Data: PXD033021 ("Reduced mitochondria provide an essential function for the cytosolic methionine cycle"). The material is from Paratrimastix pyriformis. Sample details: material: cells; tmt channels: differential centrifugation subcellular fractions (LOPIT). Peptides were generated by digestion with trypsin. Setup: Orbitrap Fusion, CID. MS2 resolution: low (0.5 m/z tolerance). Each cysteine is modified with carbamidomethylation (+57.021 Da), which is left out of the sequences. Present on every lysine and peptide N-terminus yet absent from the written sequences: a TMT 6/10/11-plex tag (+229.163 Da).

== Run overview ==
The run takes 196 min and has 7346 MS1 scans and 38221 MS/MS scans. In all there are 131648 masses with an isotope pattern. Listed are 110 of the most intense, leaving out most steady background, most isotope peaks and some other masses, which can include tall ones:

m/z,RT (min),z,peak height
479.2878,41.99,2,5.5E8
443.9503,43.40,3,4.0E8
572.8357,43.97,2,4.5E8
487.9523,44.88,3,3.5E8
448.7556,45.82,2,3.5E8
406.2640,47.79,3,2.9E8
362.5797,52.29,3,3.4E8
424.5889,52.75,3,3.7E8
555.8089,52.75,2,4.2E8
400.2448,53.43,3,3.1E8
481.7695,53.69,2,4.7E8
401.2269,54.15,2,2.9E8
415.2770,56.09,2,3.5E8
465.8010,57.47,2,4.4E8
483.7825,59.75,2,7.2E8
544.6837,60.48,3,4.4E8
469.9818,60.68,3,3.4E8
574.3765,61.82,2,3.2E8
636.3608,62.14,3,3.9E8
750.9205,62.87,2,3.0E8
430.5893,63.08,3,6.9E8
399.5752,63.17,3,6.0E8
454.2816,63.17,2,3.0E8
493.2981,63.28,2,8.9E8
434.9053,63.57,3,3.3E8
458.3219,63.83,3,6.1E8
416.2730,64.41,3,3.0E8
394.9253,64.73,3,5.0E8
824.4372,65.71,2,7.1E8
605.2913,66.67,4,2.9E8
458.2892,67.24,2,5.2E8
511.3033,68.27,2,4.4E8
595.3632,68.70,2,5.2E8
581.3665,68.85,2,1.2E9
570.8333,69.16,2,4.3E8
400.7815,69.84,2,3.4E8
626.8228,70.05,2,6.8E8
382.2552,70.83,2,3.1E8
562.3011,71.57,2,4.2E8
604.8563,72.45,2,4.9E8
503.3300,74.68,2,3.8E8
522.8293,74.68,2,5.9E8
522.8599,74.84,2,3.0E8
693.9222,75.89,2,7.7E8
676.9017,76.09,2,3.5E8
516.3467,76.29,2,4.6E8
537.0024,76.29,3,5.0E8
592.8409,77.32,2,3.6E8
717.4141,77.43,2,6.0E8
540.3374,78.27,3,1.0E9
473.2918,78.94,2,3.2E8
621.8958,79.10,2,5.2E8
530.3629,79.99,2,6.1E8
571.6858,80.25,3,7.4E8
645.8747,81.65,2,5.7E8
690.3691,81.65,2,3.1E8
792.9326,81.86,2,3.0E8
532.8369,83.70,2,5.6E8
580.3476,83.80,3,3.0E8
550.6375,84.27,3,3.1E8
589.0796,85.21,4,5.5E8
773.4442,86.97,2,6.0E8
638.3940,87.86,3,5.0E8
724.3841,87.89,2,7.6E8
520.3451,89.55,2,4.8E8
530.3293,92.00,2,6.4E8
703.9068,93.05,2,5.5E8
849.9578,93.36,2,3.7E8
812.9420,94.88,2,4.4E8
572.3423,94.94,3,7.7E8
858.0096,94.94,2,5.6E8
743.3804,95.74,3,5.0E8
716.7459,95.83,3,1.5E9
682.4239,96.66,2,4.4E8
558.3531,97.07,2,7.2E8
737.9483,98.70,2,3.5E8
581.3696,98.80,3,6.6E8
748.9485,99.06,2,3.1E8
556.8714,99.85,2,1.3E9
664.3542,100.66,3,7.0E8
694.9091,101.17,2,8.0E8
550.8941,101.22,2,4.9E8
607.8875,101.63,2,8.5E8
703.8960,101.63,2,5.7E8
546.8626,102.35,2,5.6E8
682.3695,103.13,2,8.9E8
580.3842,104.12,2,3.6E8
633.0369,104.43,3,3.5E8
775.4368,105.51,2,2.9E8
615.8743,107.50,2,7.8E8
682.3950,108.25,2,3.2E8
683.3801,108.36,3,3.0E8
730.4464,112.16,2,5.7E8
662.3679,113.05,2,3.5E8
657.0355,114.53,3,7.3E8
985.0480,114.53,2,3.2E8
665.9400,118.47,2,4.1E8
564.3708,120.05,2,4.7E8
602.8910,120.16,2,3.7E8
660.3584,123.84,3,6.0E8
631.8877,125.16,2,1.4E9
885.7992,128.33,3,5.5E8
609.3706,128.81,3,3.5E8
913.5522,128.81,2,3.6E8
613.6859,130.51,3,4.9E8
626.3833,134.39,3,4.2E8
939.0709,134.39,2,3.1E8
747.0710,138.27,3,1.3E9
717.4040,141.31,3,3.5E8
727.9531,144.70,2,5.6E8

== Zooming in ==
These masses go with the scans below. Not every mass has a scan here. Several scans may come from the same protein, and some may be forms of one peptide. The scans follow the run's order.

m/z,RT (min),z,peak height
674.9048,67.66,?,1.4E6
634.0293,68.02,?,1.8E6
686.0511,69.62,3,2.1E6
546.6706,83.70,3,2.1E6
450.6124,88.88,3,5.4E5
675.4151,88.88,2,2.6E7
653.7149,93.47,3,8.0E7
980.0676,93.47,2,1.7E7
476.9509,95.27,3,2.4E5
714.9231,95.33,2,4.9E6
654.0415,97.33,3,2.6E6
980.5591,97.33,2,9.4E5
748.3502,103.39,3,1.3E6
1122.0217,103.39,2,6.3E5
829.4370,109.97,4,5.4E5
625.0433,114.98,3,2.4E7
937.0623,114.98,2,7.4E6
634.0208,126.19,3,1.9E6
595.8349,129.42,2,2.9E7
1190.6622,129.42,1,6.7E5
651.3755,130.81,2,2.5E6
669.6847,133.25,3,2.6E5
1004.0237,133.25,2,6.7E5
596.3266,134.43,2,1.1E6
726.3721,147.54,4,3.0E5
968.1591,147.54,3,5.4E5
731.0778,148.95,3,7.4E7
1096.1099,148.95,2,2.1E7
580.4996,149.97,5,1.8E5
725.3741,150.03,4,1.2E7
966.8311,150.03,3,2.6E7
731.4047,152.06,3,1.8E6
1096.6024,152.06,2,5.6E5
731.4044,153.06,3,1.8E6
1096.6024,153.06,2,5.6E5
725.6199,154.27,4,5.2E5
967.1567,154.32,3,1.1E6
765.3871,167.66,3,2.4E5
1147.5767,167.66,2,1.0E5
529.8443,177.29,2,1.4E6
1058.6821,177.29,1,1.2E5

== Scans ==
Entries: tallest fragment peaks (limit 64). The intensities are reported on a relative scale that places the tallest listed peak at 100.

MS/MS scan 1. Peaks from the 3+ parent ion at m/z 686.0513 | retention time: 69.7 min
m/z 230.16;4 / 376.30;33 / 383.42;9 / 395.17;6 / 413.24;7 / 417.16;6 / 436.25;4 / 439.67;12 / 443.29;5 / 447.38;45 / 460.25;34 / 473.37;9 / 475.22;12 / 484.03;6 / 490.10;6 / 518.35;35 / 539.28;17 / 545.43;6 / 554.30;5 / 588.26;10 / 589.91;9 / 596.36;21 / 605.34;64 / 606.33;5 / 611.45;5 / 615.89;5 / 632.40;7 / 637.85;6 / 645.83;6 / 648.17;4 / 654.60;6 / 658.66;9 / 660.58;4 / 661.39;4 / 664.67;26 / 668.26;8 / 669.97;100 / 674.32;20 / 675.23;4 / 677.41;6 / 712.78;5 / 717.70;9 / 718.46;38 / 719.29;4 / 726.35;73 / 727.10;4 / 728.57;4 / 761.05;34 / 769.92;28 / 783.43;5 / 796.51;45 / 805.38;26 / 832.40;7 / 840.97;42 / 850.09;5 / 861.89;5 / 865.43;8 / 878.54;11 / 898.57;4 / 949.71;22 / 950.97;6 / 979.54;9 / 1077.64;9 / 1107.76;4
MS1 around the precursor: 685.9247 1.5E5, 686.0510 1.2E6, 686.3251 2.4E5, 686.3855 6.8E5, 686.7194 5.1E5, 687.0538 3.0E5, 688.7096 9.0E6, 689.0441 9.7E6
Peptide: GHLNNIAQNM[+15.9949]LSAAK (confidence 99%)
Protein: Aconitate hydratase, mitochondrial (PAPYR_5378, A0ABQ8UQ67)
Ion assignments: 376.30 y1; 383.42 b5²⁺; 439.67 b6²⁺; 447.38 y2; 475.22 b7²⁺; 518.35 y3; 539.28 b8²⁺; 554.30 y8²⁺; 589.91 y9²⁺; 596.36 b9²⁺; 605.34 y4; 606.33 y4 M+1; 669.97 b10²⁺; 718.46 y5; 719.29 y5 M+1; 726.35 b11²⁺; 769.92 b12²⁺; 796.51 b13-H2O²⁺; 805.38 b13²⁺; 840.97 b14²⁺; 865.43 y6; 878.54 b6; 949.71 b7; 979.54 y7; 1077.64 b8; 1107.76 y8

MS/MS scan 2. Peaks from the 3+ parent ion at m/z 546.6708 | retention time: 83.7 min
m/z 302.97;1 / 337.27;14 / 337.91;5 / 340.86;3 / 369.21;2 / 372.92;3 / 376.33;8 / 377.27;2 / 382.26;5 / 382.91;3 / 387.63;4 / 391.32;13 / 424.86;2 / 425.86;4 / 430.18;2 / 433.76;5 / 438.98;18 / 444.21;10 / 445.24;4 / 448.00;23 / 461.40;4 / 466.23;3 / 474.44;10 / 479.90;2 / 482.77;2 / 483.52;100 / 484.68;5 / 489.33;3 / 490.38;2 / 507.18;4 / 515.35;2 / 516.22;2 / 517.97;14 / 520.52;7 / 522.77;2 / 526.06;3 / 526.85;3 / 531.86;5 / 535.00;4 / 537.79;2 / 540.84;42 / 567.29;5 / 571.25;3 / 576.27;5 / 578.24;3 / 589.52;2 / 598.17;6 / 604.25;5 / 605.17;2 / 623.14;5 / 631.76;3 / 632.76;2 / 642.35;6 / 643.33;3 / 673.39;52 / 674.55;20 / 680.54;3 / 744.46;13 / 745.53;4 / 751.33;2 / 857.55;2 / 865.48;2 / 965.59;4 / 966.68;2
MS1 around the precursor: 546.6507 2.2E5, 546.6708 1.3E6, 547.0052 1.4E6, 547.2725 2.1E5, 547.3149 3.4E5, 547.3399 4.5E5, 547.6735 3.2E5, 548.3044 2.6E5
Peptide: EALHTLAPSLK (confidence 99%)
Protein: Uncharacterized protein (PAPYR_8357, A0ABQ8UE69)
Ion assignments: 337.27 y4²⁺; 372.92 y5²⁺; 376.33 y1; 377.27 y1 M+1; 391.32 b5²⁺; 438.98 b6-H2O²⁺; 448.00 b6²⁺; 474.44 b7-H2O²⁺; 483.52 b7²⁺; 489.33 y2; 531.86 b8²⁺; 540.84 precursor-H2O³⁺; 576.27 y3; 673.39 y4; 674.55 y4 M+1; 680.54 b4; 744.46 y5; 745.53 y5 M+1; 965.59 b7; 966.68 b7 M+1

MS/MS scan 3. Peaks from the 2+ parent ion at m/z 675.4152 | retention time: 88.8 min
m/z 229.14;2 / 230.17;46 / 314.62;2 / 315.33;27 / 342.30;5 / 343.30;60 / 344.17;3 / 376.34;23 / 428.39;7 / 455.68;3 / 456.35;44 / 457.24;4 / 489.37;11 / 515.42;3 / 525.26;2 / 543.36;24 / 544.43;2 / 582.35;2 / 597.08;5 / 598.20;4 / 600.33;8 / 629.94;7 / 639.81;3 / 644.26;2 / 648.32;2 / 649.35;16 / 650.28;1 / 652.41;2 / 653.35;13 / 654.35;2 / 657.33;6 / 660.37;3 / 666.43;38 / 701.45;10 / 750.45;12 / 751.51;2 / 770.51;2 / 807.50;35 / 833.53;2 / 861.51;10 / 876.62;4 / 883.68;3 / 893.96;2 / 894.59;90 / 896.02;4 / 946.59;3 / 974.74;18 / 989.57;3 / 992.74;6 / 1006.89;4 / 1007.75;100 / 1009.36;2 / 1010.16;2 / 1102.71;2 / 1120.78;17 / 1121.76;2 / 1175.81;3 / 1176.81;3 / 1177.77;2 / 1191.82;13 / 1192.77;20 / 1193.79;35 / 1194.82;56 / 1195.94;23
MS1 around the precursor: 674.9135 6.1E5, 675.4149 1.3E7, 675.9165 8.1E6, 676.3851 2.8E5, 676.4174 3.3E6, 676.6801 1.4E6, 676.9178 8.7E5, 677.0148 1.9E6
Peptide: IISGTCLK (confidence 99%)
Protein: Aspartate aminotransferase (PAPYR_10342, A0ABQ8U9X9)
Ion assignments: 315.33 a1; 343.30 b1; 376.34 y1; 428.39 a2; 456.35 b2; 457.24 b2 M+1; 489.37 y2; 515.42 a3; 543.36 b3; 544.43 b3 M+1; 582.35 b4-H2O; 600.33 b4; 649.35 y3; 650.28 y3 M+1; 666.43 precursor-H2O²⁺; 701.45 b5; 750.45 y4; 751.51 y4 M+1; 807.50 y5; 833.53 a6; 861.51 b6; 876.62 y6-H2O; 894.59 y6; 946.59 a7; 974.74 b7; 989.57 y7-H2O; 1007.75 y7

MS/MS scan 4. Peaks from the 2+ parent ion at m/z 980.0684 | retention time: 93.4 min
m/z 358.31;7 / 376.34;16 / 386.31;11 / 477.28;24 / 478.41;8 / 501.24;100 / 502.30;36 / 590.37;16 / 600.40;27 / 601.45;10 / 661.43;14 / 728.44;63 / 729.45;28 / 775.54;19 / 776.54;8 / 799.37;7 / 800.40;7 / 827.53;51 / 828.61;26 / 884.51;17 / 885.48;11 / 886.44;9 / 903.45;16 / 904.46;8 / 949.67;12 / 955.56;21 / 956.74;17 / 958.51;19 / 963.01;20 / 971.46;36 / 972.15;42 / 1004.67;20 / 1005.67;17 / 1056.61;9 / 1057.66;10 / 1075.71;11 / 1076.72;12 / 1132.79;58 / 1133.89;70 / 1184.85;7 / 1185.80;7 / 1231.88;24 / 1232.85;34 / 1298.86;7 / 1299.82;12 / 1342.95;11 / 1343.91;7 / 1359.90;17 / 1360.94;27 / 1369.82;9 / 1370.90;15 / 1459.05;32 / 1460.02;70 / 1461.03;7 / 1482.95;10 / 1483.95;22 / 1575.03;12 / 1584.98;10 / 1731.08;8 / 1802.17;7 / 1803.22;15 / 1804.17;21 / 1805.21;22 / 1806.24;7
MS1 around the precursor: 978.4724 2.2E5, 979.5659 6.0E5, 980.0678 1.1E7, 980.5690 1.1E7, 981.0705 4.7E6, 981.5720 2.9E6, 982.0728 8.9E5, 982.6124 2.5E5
Peptide: GVDVQVGATQNALTK (confidence 99%)
Protein: Aconitate hydratase, mitochondrial (PAPYR_5378, A0ABQ8UQ67)
Ion assignments: 376.34 y1; 386.31 b2; 477.28 y2; 478.41 y2 M+1; 501.24 b3; 502.30 b3 M+1; 590.37 y3; 600.40 b4; 601.45 b4 M+1; 661.43 y4; 728.44 b5; 729.45 b5 M+1; 775.54 y5; 776.54 y5 M+1; 827.53 b6; 828.61 b6 M+1; 884.51 b7; 885.48 b7 M+1; 903.45 y6; 904.46 y6 M+1; 955.56 b8; 971.46 precursor-H2O²⁺; 1004.67 y7; 1056.61 b9; 1057.66 y8-H2O; 1075.71 y8; 1132.79 y9; 1184.85 b10; 1231.88 y10; 1298.86 b11; 1359.90 y11; 1369.82 b12; 1459.05 y12; 1482.95 b13

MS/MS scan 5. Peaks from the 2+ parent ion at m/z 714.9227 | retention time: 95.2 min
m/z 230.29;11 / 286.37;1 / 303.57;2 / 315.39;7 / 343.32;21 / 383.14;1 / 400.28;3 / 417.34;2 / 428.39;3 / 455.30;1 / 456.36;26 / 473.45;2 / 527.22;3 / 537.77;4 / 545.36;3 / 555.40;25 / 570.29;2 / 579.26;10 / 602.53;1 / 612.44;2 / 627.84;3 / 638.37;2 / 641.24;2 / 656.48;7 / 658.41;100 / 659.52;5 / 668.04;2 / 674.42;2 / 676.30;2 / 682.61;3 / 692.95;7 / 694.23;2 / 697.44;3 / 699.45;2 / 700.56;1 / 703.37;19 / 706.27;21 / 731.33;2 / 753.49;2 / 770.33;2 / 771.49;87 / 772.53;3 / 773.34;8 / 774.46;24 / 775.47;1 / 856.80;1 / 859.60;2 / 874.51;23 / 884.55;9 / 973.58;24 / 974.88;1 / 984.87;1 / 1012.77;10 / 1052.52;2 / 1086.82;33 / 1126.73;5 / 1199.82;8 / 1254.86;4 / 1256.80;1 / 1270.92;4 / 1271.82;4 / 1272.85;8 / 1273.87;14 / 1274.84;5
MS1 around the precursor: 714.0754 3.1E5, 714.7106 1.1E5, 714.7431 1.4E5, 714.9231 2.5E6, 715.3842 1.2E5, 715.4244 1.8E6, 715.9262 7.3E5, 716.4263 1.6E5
Peptide: LLVTDLQNQR (confidence 99%)
Protein: Uncharacterized protein (PAPYR_8357, A0ABQ8UE69)
Ion assignments: 315.39 a1; 343.32 b1; 400.28 y3-NH3; 428.39 a2; 456.36 b2; 527.22 y4-H2O; 545.36 y4; 555.40 b3; 656.48 b4; 658.41 y5; 659.52 y5 M+1; 706.27 precursor-H2O²⁺; 753.49 b5-H2O; 771.49 b5; 772.53 b5 M+1; 773.34 y6; 874.51 y7; 884.55 b6; 973.58 y8; 1012.77 b7; 1086.82 y9; 1126.73 b8; 1254.86 b9

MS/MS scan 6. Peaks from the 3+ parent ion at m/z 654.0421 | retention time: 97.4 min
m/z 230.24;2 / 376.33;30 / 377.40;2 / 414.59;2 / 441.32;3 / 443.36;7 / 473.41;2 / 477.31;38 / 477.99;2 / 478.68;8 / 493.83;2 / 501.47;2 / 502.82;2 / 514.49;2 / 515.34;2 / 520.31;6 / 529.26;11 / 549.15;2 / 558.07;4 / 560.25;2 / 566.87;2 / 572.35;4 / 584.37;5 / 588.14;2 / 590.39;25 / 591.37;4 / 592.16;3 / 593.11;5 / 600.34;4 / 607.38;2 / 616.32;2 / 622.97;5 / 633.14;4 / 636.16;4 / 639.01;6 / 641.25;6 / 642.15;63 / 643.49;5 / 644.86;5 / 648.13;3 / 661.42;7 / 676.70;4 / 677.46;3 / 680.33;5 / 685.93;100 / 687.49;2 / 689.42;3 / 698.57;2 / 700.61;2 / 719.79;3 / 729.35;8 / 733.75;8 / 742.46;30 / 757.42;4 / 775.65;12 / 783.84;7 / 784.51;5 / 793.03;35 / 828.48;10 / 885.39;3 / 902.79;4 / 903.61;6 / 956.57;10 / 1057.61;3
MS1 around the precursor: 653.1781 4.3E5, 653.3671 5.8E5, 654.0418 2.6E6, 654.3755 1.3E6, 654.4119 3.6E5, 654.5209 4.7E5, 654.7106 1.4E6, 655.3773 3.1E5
Against scan 4, the neutral mass is about 0.98 Da heavier. Recurring here: that scan's b4, y1, y2, y3, y4, y5 and y6.
Peptide: GVDVQ[+0.9840]VGATQNALTK (confidence 98%)
Protein: Aconitate hydratase, mitochondrial (PAPYR_5378, A0ABQ8UQ67)
Ion assignments: 376.33 y1; 377.40 y1 M+1; 477.31 y2; 478.68 b8²⁺; 502.82 y7²⁺; 529.26 b9²⁺; 566.87 y9²⁺; 584.37 b10-H2O²⁺; 590.39 y3; 591.37 y3 M+1; 600.34 b4; 616.32 y10²⁺; 643.49 y4-H2O; 661.42 y4; 685.93 b12²⁺; 729.35 b5; 742.46 b13²⁺; 775.65 y5; 793.03 b14²⁺; 828.48 b6; 903.61 y6; 956.57 b8; 1057.61 b9

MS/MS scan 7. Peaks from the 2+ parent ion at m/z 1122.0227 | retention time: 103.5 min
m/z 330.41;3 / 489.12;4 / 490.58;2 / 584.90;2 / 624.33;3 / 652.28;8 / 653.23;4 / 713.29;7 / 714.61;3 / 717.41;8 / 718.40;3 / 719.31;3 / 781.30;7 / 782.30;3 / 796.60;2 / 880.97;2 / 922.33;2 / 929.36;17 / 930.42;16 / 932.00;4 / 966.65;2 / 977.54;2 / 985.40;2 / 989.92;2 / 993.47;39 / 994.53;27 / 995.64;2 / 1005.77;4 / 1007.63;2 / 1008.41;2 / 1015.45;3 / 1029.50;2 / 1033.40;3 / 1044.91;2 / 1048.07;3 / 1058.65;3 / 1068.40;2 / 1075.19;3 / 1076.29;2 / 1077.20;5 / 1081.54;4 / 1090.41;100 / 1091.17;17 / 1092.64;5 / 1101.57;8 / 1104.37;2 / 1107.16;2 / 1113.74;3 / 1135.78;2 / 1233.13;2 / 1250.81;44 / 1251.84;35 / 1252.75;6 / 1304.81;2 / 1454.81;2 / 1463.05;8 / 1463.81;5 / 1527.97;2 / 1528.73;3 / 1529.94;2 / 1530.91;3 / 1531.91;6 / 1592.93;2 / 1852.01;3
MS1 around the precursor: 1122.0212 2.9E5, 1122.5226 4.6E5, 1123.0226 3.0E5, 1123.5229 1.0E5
Peptide: VCYPTATLDPDM[+15.9949]GCLER (confidence 90%)
Protein: Aspartate aminotransferase (PAPYR_10342, A0ABQ8U9X9)
Ion assignments: 489.12 b2; 624.33 a3; 652.28 b3; 653.23 b3 M+1; 781.30 y6; 782.30 y6 M+1; 796.60 y14²⁺; 993.47 y8; 1090.41 y9-H2O; 1135.78 b8; 1250.81 b9; 1251.84 b9 M+1; 1463.05 b11

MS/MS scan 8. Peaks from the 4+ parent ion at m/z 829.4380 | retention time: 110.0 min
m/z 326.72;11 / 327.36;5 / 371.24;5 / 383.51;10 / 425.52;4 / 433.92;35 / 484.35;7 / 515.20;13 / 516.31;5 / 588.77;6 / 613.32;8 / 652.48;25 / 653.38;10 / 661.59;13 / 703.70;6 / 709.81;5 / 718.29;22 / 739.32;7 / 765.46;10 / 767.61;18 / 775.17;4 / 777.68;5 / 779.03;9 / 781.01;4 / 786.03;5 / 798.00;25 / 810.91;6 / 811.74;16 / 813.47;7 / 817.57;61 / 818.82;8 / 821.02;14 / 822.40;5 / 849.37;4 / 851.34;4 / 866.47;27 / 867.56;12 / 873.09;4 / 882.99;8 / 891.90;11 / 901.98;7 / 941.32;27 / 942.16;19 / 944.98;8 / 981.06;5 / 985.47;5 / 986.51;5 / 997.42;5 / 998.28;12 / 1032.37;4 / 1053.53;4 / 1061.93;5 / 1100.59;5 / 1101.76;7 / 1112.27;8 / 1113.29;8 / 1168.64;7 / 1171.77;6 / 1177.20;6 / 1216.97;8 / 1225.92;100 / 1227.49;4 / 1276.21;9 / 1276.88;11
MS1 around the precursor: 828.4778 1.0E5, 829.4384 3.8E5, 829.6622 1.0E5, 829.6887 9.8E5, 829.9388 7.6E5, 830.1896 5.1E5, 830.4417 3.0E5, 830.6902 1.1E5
Peptide: GVEHLTPETQIVLVCTHAN[+0.9840]GTVDEIPVR (confidence 90%)
Protein: Aconitate hydratase, mitochondrial (PAPYR_5378, A0ABQ8UQ67)
Ion assignments: 326.72 b4²⁺; 371.24 y3; 383.51 b5²⁺; 433.92 b6²⁺; 484.35 y4; 515.20 b3; 516.31 b3 M+1; 613.32 y5; 652.48 b4; 653.38 b4 M+1; 661.59 b10²⁺; 718.29 b11²⁺; 765.46 b5; 767.61 b12²⁺; 817.57 y22³⁺; 866.47 b6; 867.56 b6 M+1; 891.90 y16²⁺; 941.32 y17²⁺; 985.47 y9; 1100.59 y10; 1112.27 y20²⁺; 1171.77 y11

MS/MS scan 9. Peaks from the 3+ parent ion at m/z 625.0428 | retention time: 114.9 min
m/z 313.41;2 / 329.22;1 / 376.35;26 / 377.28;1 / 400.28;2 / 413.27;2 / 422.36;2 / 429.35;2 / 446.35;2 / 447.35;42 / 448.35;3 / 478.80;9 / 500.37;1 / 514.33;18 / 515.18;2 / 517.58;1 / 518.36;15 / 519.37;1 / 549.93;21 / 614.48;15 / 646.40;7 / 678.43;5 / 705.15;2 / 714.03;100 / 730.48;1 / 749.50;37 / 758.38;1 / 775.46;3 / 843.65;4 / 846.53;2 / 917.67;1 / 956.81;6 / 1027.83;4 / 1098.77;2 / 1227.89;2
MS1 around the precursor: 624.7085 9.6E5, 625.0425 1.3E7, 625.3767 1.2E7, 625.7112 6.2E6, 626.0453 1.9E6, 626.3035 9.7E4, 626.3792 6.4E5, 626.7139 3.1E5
Peptide: AGSALTLIAAEQAAK (confidence 99%)
Protein: Aconitate hydratase, mitochondrial (PAPYR_5378, A0ABQ8UQ67)
Ion assignments: 376.35 y1; 377.28 y1 M+1; 413.27 b7-H2O²⁺; 429.35 y2-H2O; 447.35 y2; 448.35 y2 M+1; 478.80 b8²⁺; 514.33 b9²⁺; 518.36 y3; 519.37 y3 M+1; 549.93 b10²⁺; 614.48 b11²⁺; 646.40 y4; 678.43 b12²⁺; 714.03 b13²⁺; 730.48 b6; 749.50 b14²⁺; 775.46 y5; 843.65 b7; 846.53 y6; 917.67 y7; 956.81 b8; 1027.83 b9; 1098.77 b10

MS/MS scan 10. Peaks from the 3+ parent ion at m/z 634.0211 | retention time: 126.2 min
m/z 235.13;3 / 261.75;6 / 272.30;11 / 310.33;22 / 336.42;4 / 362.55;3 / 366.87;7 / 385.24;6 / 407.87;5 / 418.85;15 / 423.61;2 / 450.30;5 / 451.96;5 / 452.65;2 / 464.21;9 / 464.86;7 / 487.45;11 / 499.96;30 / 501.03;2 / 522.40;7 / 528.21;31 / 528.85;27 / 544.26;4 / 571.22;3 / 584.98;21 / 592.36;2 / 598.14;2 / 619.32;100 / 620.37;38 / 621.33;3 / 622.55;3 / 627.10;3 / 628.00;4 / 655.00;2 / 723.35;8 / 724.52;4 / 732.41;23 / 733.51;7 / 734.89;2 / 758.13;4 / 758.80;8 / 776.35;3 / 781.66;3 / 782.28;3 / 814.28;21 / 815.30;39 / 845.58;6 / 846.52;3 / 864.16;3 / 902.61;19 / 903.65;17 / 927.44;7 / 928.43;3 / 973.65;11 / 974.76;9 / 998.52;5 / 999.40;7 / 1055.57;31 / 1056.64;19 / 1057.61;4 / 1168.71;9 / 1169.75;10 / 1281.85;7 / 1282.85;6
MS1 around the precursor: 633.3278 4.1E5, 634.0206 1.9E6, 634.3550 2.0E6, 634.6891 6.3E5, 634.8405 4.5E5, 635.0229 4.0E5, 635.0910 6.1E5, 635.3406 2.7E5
Peptide: YFGGCIAGIIPHLPR (confidence 99%)
Protein: Uncharacterized protein (PAPYR_8357, A0ABQ8UE69)
Ion assignments: 272.30 y2; 310.33 y5²⁺; 366.87 y6²⁺; 385.24 y3; 423.61 y7²⁺; 451.96 y8²⁺; 464.21 b6²⁺; 487.45 y9²⁺; 499.96 b7²⁺; 528.21 b8²⁺; 584.98 b9²⁺; 619.32 y5; 620.37 y5 M+1; 732.41 y6; 733.51 y6 M+1; 814.28 b5; 815.30 b13²⁺; 845.58 y7; 846.52 y7 M+1; 902.61 y8; 927.44 b6; 928.43 b6 M+1; 973.65 y9; 998.52 b7; 1055.57 b8; 1056.64 b8 M+1; 1168.71 b9; 1281.85 b10; 1282.85 b10 M+1

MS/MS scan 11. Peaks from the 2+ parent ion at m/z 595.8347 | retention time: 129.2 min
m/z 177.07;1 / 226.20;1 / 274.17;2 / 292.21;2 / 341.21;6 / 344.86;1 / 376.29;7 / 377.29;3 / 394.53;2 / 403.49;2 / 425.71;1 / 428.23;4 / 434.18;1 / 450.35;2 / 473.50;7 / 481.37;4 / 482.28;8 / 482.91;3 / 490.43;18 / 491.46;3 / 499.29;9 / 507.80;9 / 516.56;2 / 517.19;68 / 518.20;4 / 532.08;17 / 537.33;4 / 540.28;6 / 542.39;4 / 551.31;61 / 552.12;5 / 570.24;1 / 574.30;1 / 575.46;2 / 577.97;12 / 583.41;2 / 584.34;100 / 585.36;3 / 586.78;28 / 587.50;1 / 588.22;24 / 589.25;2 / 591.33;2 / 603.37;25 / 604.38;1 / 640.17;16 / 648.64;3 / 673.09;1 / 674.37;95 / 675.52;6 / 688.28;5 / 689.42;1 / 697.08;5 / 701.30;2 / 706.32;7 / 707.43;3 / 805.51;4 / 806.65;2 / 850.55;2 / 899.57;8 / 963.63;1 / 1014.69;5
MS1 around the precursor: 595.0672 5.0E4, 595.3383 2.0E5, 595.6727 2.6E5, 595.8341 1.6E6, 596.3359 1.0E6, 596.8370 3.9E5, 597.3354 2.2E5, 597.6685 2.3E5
Peptide: FLLAPQDSA (confidence 99%)
Protein: Aspartate aminotransferase (PAPYR_10342, A0ABQ8U9X9)
Ion assignments: 177.07 y2; 292.21 y3; 490.43 b2; 491.46 b2 M+1; 517.19 y5; 518.20 y5 M+1; 575.46 a3; 586.78 precursor-H2O²⁺; 588.22 y6; 589.25 y6 M+1; 603.37 b3; 604.38 b3 M+1; 674.37 b4; 675.52 b4 M+1; 701.30 y7; 899.57 b6; 1014.69 b7

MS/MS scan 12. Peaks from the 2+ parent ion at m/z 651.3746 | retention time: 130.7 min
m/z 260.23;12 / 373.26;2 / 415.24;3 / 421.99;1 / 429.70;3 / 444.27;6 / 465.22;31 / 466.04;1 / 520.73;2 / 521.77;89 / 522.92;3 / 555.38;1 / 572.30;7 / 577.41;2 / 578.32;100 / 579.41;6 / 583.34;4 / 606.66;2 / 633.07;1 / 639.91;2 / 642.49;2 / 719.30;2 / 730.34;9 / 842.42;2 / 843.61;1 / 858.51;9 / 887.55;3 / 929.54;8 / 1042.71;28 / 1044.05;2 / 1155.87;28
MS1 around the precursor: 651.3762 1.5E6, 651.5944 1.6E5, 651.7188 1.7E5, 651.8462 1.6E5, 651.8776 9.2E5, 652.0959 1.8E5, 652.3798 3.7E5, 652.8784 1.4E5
Peptide: ANPAFQALLQ (confidence 99%)
Protein: Uncharacterized protein (PAPYR_8357, A0ABQ8UE69)
Ion assignments: 260.23 y2; 373.26 y3; 415.24 b2; 444.27 y4; 572.30 y5; 583.34 b4; 642.49 precursor-H2O²⁺; 730.34 b5; 858.51 b6; 887.55 y8; 929.54 b7; 1042.71 b8; 1155.87 b9

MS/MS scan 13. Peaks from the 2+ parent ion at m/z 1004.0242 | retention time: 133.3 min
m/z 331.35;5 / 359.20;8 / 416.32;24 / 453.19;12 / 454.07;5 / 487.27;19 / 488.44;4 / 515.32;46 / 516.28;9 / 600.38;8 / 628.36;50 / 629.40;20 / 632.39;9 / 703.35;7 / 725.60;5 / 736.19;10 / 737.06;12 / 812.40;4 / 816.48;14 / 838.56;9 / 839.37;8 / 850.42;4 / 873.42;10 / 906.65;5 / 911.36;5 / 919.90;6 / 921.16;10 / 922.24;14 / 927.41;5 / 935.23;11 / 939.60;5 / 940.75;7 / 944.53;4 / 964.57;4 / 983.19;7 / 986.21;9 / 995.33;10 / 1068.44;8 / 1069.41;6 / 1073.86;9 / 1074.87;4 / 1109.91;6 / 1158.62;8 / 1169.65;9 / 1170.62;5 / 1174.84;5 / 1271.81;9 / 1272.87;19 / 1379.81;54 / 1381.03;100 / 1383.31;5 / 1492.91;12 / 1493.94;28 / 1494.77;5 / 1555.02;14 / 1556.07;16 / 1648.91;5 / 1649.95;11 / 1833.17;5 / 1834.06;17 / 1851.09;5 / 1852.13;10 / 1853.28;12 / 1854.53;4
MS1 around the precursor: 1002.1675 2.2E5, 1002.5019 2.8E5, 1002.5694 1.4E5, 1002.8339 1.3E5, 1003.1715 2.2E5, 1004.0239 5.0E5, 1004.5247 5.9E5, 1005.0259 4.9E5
Peptide: Q[+0.9840]GVLPLTFANPADYDR (confidence 98%)
Protein: Aconitate hydratase, mitochondrial (PAPYR_5378, A0ABQ8UQ67)
Ion assignments: 331.35 a1; 359.20 b1; 416.32 b2; 453.19 y3; 487.27 a3; 515.32 b3; 516.28 b3 M+1; 600.38 a4; 628.36 b4; 629.40 b4 M+1; 725.60 b5; 736.19 y6; 838.56 b6; 850.42 y7; 939.60 b7; 995.33 precursor-H2O²⁺; 1068.44 y9; 1069.41 y9 M+1; 1169.65 y10; 1170.62 y10 M+1; 1271.81 b10; 1379.81 y12; 1492.91 y13; 1555.02 b13; 1556.07 b13 M+1; 1648.91 y15; 1833.17 b15

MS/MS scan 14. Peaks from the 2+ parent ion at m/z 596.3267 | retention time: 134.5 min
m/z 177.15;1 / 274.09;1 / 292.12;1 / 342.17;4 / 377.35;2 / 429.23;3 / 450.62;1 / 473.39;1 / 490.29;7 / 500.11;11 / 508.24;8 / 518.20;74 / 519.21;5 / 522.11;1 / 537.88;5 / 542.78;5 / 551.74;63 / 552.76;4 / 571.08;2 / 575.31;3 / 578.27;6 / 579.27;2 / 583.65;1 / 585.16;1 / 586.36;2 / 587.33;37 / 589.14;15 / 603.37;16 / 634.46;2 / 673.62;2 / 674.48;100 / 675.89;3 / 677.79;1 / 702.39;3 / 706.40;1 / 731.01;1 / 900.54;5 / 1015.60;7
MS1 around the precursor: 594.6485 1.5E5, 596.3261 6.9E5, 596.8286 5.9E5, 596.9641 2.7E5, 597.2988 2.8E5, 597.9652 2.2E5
Against scan 11, this peptide measures about 0.98 Da heavier. Recurring here: that scan's b2, b3, b4 and y3.
Peptide: FLLAPQ[+0.9840]DSA (confidence 98%)
Protein: Aspartate aminotransferase (PAPYR_10342, A0ABQ8U9X9)
Ion assignments: 292.12 y3; 490.29 b2; 500.11 y5-H2O; 518.20 y5; 519.21 y5 M+1; 575.31 a3; 587.33 precursor-H2O²⁺; 589.14 y6; 603.37 b3; 674.48 b4; 702.39 y7; 900.54 b6; 1015.60 b7

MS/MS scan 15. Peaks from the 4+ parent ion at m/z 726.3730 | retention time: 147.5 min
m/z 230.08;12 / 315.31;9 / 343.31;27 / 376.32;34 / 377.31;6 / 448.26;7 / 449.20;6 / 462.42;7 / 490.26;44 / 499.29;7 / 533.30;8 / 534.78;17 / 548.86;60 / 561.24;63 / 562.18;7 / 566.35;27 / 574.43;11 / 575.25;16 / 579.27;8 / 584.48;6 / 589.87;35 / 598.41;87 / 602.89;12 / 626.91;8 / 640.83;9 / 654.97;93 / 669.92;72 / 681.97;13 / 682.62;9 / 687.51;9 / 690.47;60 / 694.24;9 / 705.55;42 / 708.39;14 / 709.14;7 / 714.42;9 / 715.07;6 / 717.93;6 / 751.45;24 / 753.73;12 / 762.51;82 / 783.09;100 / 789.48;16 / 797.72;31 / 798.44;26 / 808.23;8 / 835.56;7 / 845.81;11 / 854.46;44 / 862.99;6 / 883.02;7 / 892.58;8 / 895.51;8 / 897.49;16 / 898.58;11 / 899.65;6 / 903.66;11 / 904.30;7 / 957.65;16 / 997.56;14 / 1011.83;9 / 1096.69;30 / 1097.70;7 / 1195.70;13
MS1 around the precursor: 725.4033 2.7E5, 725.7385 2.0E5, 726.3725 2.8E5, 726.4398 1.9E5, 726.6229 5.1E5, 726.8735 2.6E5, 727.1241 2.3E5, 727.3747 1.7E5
Peptide: EFTEFGGVVLANACGPCIGQW[+3.9949]K (confidence 90%)
Protein: Aconitate hydratase, mitochondrial (PAPYR_5378, A0ABQ8UQ67)
Ion assignments: 376.32 y1; 377.31 y1 M+1; 499.29 b7²⁺; 561.24 y7²⁺; 566.35 y2; 579.27 a3; 589.87 y8²⁺; 598.41 b9²⁺; 654.97 b10²⁺; 669.92 y9²⁺; 690.47 b11²⁺; 694.24 y3; 705.55 y10²⁺; 708.39 a4; 751.45 y4; 762.51 y11²⁺; 783.09 b13²⁺; 797.72 y12²⁺; 854.46 y13²⁺; 862.99 b14²⁺; 904.30 y14²⁺; 997.56 b7; 1096.69 b8; 1097.70 b8 M+1; 1195.70 b9

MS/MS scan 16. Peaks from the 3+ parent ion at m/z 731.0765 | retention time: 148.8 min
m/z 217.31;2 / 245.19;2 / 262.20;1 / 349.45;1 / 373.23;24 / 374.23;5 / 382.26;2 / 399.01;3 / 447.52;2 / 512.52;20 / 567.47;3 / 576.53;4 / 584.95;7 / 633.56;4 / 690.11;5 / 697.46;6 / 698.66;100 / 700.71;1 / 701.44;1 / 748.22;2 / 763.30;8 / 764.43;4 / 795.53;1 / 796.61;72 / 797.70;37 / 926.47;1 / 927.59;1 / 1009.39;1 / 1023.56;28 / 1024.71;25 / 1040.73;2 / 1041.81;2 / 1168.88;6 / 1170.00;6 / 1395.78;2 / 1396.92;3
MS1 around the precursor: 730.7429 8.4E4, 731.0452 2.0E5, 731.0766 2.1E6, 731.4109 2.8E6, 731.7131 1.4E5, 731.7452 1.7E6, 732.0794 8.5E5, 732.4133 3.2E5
Peptide: LQLLVPFQPYPQEAYR (confidence 90%)
Protein: Aconitate hydratase, mitochondrial (PAPYR_5378, A0ABQ8UQ67)
Ion assignments: 373.23 y6-H2O²⁺; 382.26 y6²⁺; 399.01 b5²⁺; 512.52 y8²⁺; 584.95 b8²⁺; 633.56 b9²⁺; 697.46 b4; 698.66 y11²⁺; 748.22 y12²⁺; 763.30 y6; 764.43 y6 M+1; 796.61 b5; 797.70 b5 M+1; 926.47 y7; 1023.56 y8; 1040.73 b7; 1168.88 b8; 1395.78 y11

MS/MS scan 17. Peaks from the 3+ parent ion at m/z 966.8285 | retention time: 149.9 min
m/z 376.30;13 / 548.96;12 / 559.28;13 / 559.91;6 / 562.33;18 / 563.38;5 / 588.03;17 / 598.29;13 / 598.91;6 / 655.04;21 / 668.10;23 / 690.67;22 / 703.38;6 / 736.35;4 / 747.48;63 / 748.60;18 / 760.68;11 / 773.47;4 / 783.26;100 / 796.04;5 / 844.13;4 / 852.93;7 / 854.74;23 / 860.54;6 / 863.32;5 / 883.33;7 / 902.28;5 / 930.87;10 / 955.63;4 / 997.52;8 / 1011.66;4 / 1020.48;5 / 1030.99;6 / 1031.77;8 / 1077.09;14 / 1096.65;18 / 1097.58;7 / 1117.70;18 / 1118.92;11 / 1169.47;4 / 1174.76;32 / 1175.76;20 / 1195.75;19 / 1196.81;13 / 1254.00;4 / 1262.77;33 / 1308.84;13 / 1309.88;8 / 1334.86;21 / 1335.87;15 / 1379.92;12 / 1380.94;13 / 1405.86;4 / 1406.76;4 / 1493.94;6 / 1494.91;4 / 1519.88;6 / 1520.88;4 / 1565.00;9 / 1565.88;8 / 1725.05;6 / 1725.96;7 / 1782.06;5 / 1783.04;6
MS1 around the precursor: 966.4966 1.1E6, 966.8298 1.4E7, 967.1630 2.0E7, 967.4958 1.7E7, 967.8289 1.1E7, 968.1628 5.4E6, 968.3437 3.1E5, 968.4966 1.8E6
Against scan 15, the neutral mass is about 4.00 Da lighter. The peaks in common include scan 15's b7, b8, b9, b10²⁺, b13²⁺, b14²⁺ and y1. Moved by the same mass, divided by the ion's charge: scan 15's y2 to 562.33, y8²⁺ to 588.03, y9²⁺ to 668.10, y10²⁺ to 703.38, y11²⁺ to 760.68.
Peptide: EFTEFGGVVLANACGPCIGQWK (confidence 99%)
Protein: Aconitate hydratase, mitochondrial (PAPYR_5378, A0ABQ8UQ67)
Ion assignments: 376.30 y1; 548.96 b8²⁺; 562.33 y2; 563.38 y2 M+1; 588.03 y8²⁺; 655.04 b10²⁺; 668.10 y9²⁺; 690.67 b11²⁺ or y3; 703.38 y10²⁺; 736.35 b4; 747.48 y4 or b12²⁺; 760.68 y11²⁺; 783.26 b13²⁺; 796.04 y12²⁺; 860.54 y5; 863.32 b14²⁺; 902.28 y14²⁺; 997.52 b7; 1096.65 b8; 1097.58 b8 M+1; 1117.70 y7; 1174.76 y8; 1175.76 y8 M+1; 1195.75 b9; 1196.81 b9 M+1; 1308.84 b10; 1309.88 b10 M+1; 1334.86 y9; 1335.87 y9 M+1; 1379.92 b11; 1380.94 b11 M+1; 1405.86 y10; 1406.76 y10 M+1; 1493.94 b12; 1494.91 b12 M+1; 1519.88 y11; 1520.88 y11 M+1; 1565.00 b13; 1565.88 b13 M+1; 1725.05 b14; 1725.96 b14 M+1; 1782.06 b15; 1783.04 b15 M+1

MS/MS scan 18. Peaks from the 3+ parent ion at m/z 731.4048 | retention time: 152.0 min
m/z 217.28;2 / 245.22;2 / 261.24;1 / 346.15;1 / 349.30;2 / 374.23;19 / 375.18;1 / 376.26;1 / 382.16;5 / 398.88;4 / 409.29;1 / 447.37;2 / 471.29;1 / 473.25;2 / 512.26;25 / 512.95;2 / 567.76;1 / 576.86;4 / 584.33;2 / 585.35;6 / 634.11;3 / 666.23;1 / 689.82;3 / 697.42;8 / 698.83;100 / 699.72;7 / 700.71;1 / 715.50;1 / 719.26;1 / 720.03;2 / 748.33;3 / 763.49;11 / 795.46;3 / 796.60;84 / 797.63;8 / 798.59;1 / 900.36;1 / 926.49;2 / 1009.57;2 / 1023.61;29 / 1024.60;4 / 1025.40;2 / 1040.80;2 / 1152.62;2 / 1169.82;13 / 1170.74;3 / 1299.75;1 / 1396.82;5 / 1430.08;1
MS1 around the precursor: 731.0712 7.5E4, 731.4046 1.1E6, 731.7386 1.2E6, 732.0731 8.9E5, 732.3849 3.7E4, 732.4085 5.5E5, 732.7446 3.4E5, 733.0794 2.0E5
Compared with scan 16, the neutral mass is about 0.98 Da heavier. The peaks in common include that scan's b7, b8²⁺, y6, y6²⁺, y8, y8²⁺, y11²⁺ and y12²⁺.
Peptide: LQLLVPFQ[+0.9840]PYPQEAYR (confidence 99%)
Protein: Aconitate hydratase, mitochondrial (PAPYR_5378, A0ABQ8UQ67)
Ion assignments: 382.16 y6²⁺; 398.88 b5²⁺; 512.26 y8²⁺; 576.86 y9²⁺; 585.35 b8²⁺; 634.11 b9²⁺; 689.82 y11-H2O²⁺; 698.83 y11²⁺; 748.33 y12²⁺; 763.49 y6; 796.60 b5; 797.63 b5 M+1; 1009.57 b15²⁺; 1023.61 y8; 1024.60 y8 M+1; 1040.80 b7; 1152.62 y9; 1169.82 b8; 1170.74 b8 M+1; 1299.75 y10; 1396.82 y11

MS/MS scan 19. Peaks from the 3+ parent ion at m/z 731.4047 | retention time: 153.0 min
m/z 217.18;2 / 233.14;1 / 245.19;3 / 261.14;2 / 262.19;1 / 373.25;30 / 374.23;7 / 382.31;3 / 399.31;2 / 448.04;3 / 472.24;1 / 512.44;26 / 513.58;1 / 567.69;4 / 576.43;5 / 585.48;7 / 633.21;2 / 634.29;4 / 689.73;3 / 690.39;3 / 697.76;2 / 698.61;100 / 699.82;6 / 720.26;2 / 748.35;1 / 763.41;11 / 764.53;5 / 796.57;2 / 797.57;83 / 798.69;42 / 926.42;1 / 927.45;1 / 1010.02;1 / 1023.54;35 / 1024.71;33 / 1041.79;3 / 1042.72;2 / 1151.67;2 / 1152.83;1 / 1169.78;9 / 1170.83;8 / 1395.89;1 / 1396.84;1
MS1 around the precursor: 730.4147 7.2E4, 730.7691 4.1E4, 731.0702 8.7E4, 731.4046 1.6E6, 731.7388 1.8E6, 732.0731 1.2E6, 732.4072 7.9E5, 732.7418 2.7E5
Same precursor as scan 18. A modification may sit on another residue here, which would move the fragments between the two sites. Recurring here: that scan's b8, b9²⁺, y6, y6²⁺, y8 and y8²⁺.
Peptide: LQ[+0.9840]LLVPFQPYPQEAYR (confidence 95%)
Protein: Aconitate hydratase, mitochondrial (PAPYR_5378, A0ABQ8UQ67)
Ion assignments: 373.25 y6-H2O²⁺; 382.31 y6²⁺; 448.04 b6²⁺; 512.44 y8²⁺; 585.48 b3; 634.29 b9²⁺; 698.61 y11²⁺ or b4; 763.41 y6; 764.53 y6 M+1; 797.57 b5; 798.69 b5 M+1; 1023.54 y8; 1041.79 b7; 1042.72 b7 M+1; 1169.78 b8; 1170.83 b8 M+1

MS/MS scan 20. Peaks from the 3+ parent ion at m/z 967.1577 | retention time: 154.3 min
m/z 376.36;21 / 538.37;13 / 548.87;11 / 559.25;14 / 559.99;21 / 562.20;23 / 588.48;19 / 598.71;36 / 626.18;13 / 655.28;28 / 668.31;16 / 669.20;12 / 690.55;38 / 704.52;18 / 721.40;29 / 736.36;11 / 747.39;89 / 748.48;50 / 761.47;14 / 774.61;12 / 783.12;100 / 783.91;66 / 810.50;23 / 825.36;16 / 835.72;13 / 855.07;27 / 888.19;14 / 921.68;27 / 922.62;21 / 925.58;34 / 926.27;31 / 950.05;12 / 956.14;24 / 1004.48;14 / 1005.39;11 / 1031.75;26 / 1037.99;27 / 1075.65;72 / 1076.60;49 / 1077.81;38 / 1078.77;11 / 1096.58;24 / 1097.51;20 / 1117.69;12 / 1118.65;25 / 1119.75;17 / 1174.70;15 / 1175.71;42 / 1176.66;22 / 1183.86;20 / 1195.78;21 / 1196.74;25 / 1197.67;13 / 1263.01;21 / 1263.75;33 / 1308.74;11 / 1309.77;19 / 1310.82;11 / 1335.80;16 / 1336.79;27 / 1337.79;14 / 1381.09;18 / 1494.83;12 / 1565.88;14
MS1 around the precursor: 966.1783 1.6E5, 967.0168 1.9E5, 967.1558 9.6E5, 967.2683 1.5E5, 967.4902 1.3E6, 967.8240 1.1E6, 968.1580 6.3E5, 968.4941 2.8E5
Relative to scan 17, the neutral mass is about 0.99 Da heavier. Recurring here: that scan's b4, b8, b9, b10, b13²⁺, y1, y2 and y8²⁺.
Peptide: EFTEFGGVVLANACGPCIGQ[+0.9840]WK (confidence 90%)
Protein: Aconitate hydratase, mitochondrial (PAPYR_5378, A0ABQ8UQ67)
Ion assignments: 376.36 y1; 559.99 y7²⁺; 562.20 y2; 588.48 y8²⁺; 690.55 b11²⁺; 736.36 b4; 747.39 b12²⁺; 783.12 b13²⁺; 1004.48 y6-NH3; 1005.39 y6-NH3 M+1; 1096.58 b8; 1097.51 b8 M+1; 1118.65 y7; 1119.75 y7 M+1; 1175.71 y8; 1176.66 y8 M+1; 1195.78 b9; 1263.01 b21²⁺ or y21-NH3²⁺; 1308.74 b10; 1335.80 y9

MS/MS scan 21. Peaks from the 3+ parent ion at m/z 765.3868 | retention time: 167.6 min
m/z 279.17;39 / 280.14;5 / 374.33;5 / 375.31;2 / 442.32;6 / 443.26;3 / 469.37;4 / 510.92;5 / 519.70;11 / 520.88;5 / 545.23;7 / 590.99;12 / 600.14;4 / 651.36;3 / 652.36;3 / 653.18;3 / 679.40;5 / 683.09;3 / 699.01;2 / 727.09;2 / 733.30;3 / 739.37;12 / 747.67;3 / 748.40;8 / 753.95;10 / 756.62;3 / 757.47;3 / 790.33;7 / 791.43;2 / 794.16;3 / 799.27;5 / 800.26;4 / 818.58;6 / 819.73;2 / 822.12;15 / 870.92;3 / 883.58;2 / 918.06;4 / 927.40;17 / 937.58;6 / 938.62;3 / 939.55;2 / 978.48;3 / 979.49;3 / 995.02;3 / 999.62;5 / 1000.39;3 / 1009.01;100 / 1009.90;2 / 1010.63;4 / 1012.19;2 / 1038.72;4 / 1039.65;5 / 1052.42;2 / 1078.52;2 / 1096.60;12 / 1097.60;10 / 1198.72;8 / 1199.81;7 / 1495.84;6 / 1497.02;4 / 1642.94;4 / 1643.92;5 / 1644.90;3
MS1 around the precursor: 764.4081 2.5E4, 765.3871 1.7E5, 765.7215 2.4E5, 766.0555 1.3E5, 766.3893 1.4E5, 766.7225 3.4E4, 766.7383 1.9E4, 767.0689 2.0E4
Peptide: LVYQGFTCPSIM[+15.9949]PLYPY (confidence 99%)
Protein: Aspartate aminotransferase (PAPYR_10342, A0ABQ8U9X9)
Ion assignments: 279.17 y2; 519.70 b7²⁺; 590.99 b8-H2O²⁺; 652.36 y5; 739.37 b11-H2O²⁺; 748.40 b11²⁺; 799.27 y6; 822.12 b12²⁺; 927.40 b14²⁺; 937.58 b6; 938.62 b6 M+1; 1009.01 b15²⁺; 1010.63 a7; 1038.72 b7; 1078.52 y9-H2O; 1096.60 y9; 1097.60 y9 M+1; 1198.72 b8; 1199.81 b8 M+1; 1495.84 b11; 1497.02 b11 M+1; 1642.94 b12; 1643.92 b12 M+1

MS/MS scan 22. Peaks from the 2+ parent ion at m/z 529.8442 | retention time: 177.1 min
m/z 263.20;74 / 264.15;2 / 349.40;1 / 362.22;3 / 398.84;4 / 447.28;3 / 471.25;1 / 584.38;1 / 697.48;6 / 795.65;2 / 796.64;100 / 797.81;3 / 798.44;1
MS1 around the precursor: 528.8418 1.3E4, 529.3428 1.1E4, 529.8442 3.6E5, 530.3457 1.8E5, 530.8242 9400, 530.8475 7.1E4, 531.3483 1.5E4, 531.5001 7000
Against scan 16, this peptide measures about 1132.53 Da lighter. Recurring here: scan 16's b4 and b5. Shifted by that mass: scan 16's y11 to 263.20 (y2 here).
Peptide: LQLLVPF (confidence 98%)
Protein: Aconitate hydratase, mitochondrial (PAPYR_5378, A0ABQ8UQ67)
Ion assignments: 263.20 y2; 362.22 y3; 584.38 b3; 697.48 b4; 796.64 b5; 797.81 b5 M+1

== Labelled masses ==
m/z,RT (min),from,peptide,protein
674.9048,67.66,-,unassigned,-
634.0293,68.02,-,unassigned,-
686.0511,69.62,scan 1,GHLNNIAQNM[+15.9949]LSAAK,"Aconitate hydratase, mitochondrial (A0ABQ8UQ67)"
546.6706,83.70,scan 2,EALHTLAPSLK,Uncharacterized protein (A0ABQ8UE69)
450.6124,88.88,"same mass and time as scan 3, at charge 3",IISGTCLK,Aspartate aminotransferase (A0ABQ8U9X9)
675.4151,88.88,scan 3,IISGTCLK,Aspartate aminotransferase (A0ABQ8U9X9)
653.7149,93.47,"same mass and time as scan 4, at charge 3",GVDVQVGATQNALTK,"Aconitate hydratase, mitochondrial (A0ABQ8UQ67)"
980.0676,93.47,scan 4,GVDVQVGATQNALTK,"Aconitate hydratase, mitochondrial (A0ABQ8UQ67)"
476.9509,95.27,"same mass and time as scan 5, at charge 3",LLVTDLQNQR,Uncharacterized protein (A0ABQ8UE69)
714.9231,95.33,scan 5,LLVTDLQNQR,Uncharacterized protein (A0ABQ8UE69)
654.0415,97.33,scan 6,GVDVQ[+0.9840]VGATQNALTK,"Aconitate hydratase, mitochondrial (A0ABQ8UQ67)"
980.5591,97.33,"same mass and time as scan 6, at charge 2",GVDVQ[+0.9840]VGATQNALTK,"Aconitate hydratase, mitochondrial (A0ABQ8UQ67)"
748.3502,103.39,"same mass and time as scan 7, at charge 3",VCYPTATLDPDM[+15.9949]GCLER,Aspartate aminotransferase (A0ABQ8U9X9)
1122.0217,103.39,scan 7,VCYPTATLDPDM[+15.9949]GCLER,Aspartate aminotransferase (A0ABQ8U9X9)
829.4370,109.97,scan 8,GVEHLTPETQIVLVCTHAN[+0.9840]GTVDEIPVR,"Aconitate hydratase, mitochondrial (A0ABQ8UQ67)"
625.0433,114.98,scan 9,AGSALTLIAAEQAAK,"Aconitate hydratase, mitochondrial (A0ABQ8UQ67)"
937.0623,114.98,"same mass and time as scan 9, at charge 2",AGSALTLIAAEQAAK,"Aconitate hydratase, mitochondrial (A0ABQ8UQ67)"
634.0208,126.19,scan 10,YFGGCIAGIIPHLPR,Uncharacterized protein (A0ABQ8UE69)
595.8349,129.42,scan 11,FLLAPQDSA,Aspartate aminotransferase (A0ABQ8U9X9)
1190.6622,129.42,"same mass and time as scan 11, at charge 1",FLLAPQDSA,Aspartate aminotransferase (A0ABQ8U9X9)
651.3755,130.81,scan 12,ANPAFQALLQ,Uncharacterized protein (A0ABQ8UE69)
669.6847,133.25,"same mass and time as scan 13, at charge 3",Q[+0.9840]GVLPLTFANPADYDR,"Aconitate hydratase, mitochondrial (A0ABQ8UQ67)"
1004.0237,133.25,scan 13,Q[+0.9840]GVLPLTFANPADYDR,"Aconitate hydratase, mitochondrial (A0ABQ8UQ67)"
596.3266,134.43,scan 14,FLLAPQ[+0.9840]DSA,Aspartate aminotransferase (A0ABQ8U9X9)
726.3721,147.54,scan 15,EFTEFGGVVLANACGPCIGQW[+3.9949]K,"Aconitate hydratase, mitochondrial (A0ABQ8UQ67)"
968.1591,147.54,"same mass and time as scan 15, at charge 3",EFTEFGGVVLANACGPCIGQW[+3.9949]K,"Aconitate hydratase, mitochondrial (A0ABQ8UQ67)"
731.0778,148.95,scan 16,LQLLVPFQPYPQEAYR,"Aconitate hydratase, mitochondrial (A0ABQ8UQ67)"
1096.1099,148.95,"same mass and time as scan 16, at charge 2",LQLLVPFQPYPQEAYR,"Aconitate hydratase, mitochondrial (A0ABQ8UQ67)"
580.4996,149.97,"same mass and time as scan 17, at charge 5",EFTEFGGVVLANACGPCIGQWK,"Aconitate hydratase, mitochondrial (A0ABQ8UQ67)"
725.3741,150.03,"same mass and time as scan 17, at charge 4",EFTEFGGVVLANACGPCIGQWK,"Aconitate hydratase, mitochondrial (A0ABQ8UQ67)"
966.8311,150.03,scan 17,EFTEFGGVVLANACGPCIGQWK,"Aconitate hydratase, mitochondrial (A0ABQ8UQ67)"
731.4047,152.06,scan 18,LQLLVPFQ[+0.9840]PYPQEAYR,"Aconitate hydratase, mitochondrial (A0ABQ8UQ67)"
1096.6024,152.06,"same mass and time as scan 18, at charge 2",LQLLVPFQ[+0.9840]PYPQEAYR,"Aconitate hydratase, mitochondrial (A0ABQ8UQ67)"
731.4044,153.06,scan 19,LQ[+0.9840]LLVPFQPYPQEAYR,"Aconitate hydratase, mitochondrial (A0ABQ8UQ67)"
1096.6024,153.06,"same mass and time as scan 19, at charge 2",LQ[+0.9840]LLVPFQPYPQEAYR,"Aconitate hydratase, mitochondrial (A0ABQ8UQ67)"
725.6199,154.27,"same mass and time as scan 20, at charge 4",EFTEFGGVVLANACGPCIGQ[+0.9840]WK,"Aconitate hydratase, mitochondrial (A0ABQ8UQ67)"
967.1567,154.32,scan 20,EFTEFGGVVLANACGPCIGQ[+0.9840]WK,"Aconitate hydratase, mitochondrial (A0ABQ8UQ67)"
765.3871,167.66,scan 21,LVYQGFTCPSIM[+15.9949]PLYPY,Aspartate aminotransferase (A0ABQ8U9X9)
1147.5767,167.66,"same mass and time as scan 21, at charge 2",LVYQGFTCPSIM[+15.9949]PLYPY,Aspartate aminotransferase (A0ABQ8U9X9)
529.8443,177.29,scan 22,LQLLVPF,"Aconitate hydratase, mitochondrial (A0ABQ8UQ67)"
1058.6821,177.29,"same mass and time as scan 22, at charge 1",LQLLVPF,"Aconitate hydratase, mitochondrial (A0ABQ8UQ67)"

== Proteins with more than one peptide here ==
- Scans 1, 4, 6, 8, 9, 13, 15, 16, 17, 18, 19, 20 and 22: 8 peptides of Aconitate hydratase, mitochondrial (PAPYR_5378, A0ABQ8UQ67). These scans cover residues 415-436, 549-564, 592-621, 697-712, 723-750 and 763-777 of its 780 residues.
- Scans 2, 5, 10 and 12: 4 peptides of Uncharacterized protein (PAPYR_8357, A0ABQ8UE69). These scans cover residues 40-54, 273-282, 304-314 and 991-1000 of its 1000 residues.
- Scans 3, 7, 11, 14 and 21: 4 peptides of Aspartate aminotransferase (PAPYR_10342, A0ABQ8U9X9). These scans cover residues 6-13, 150-166, 222-238 and 406-414 of its 414 residues.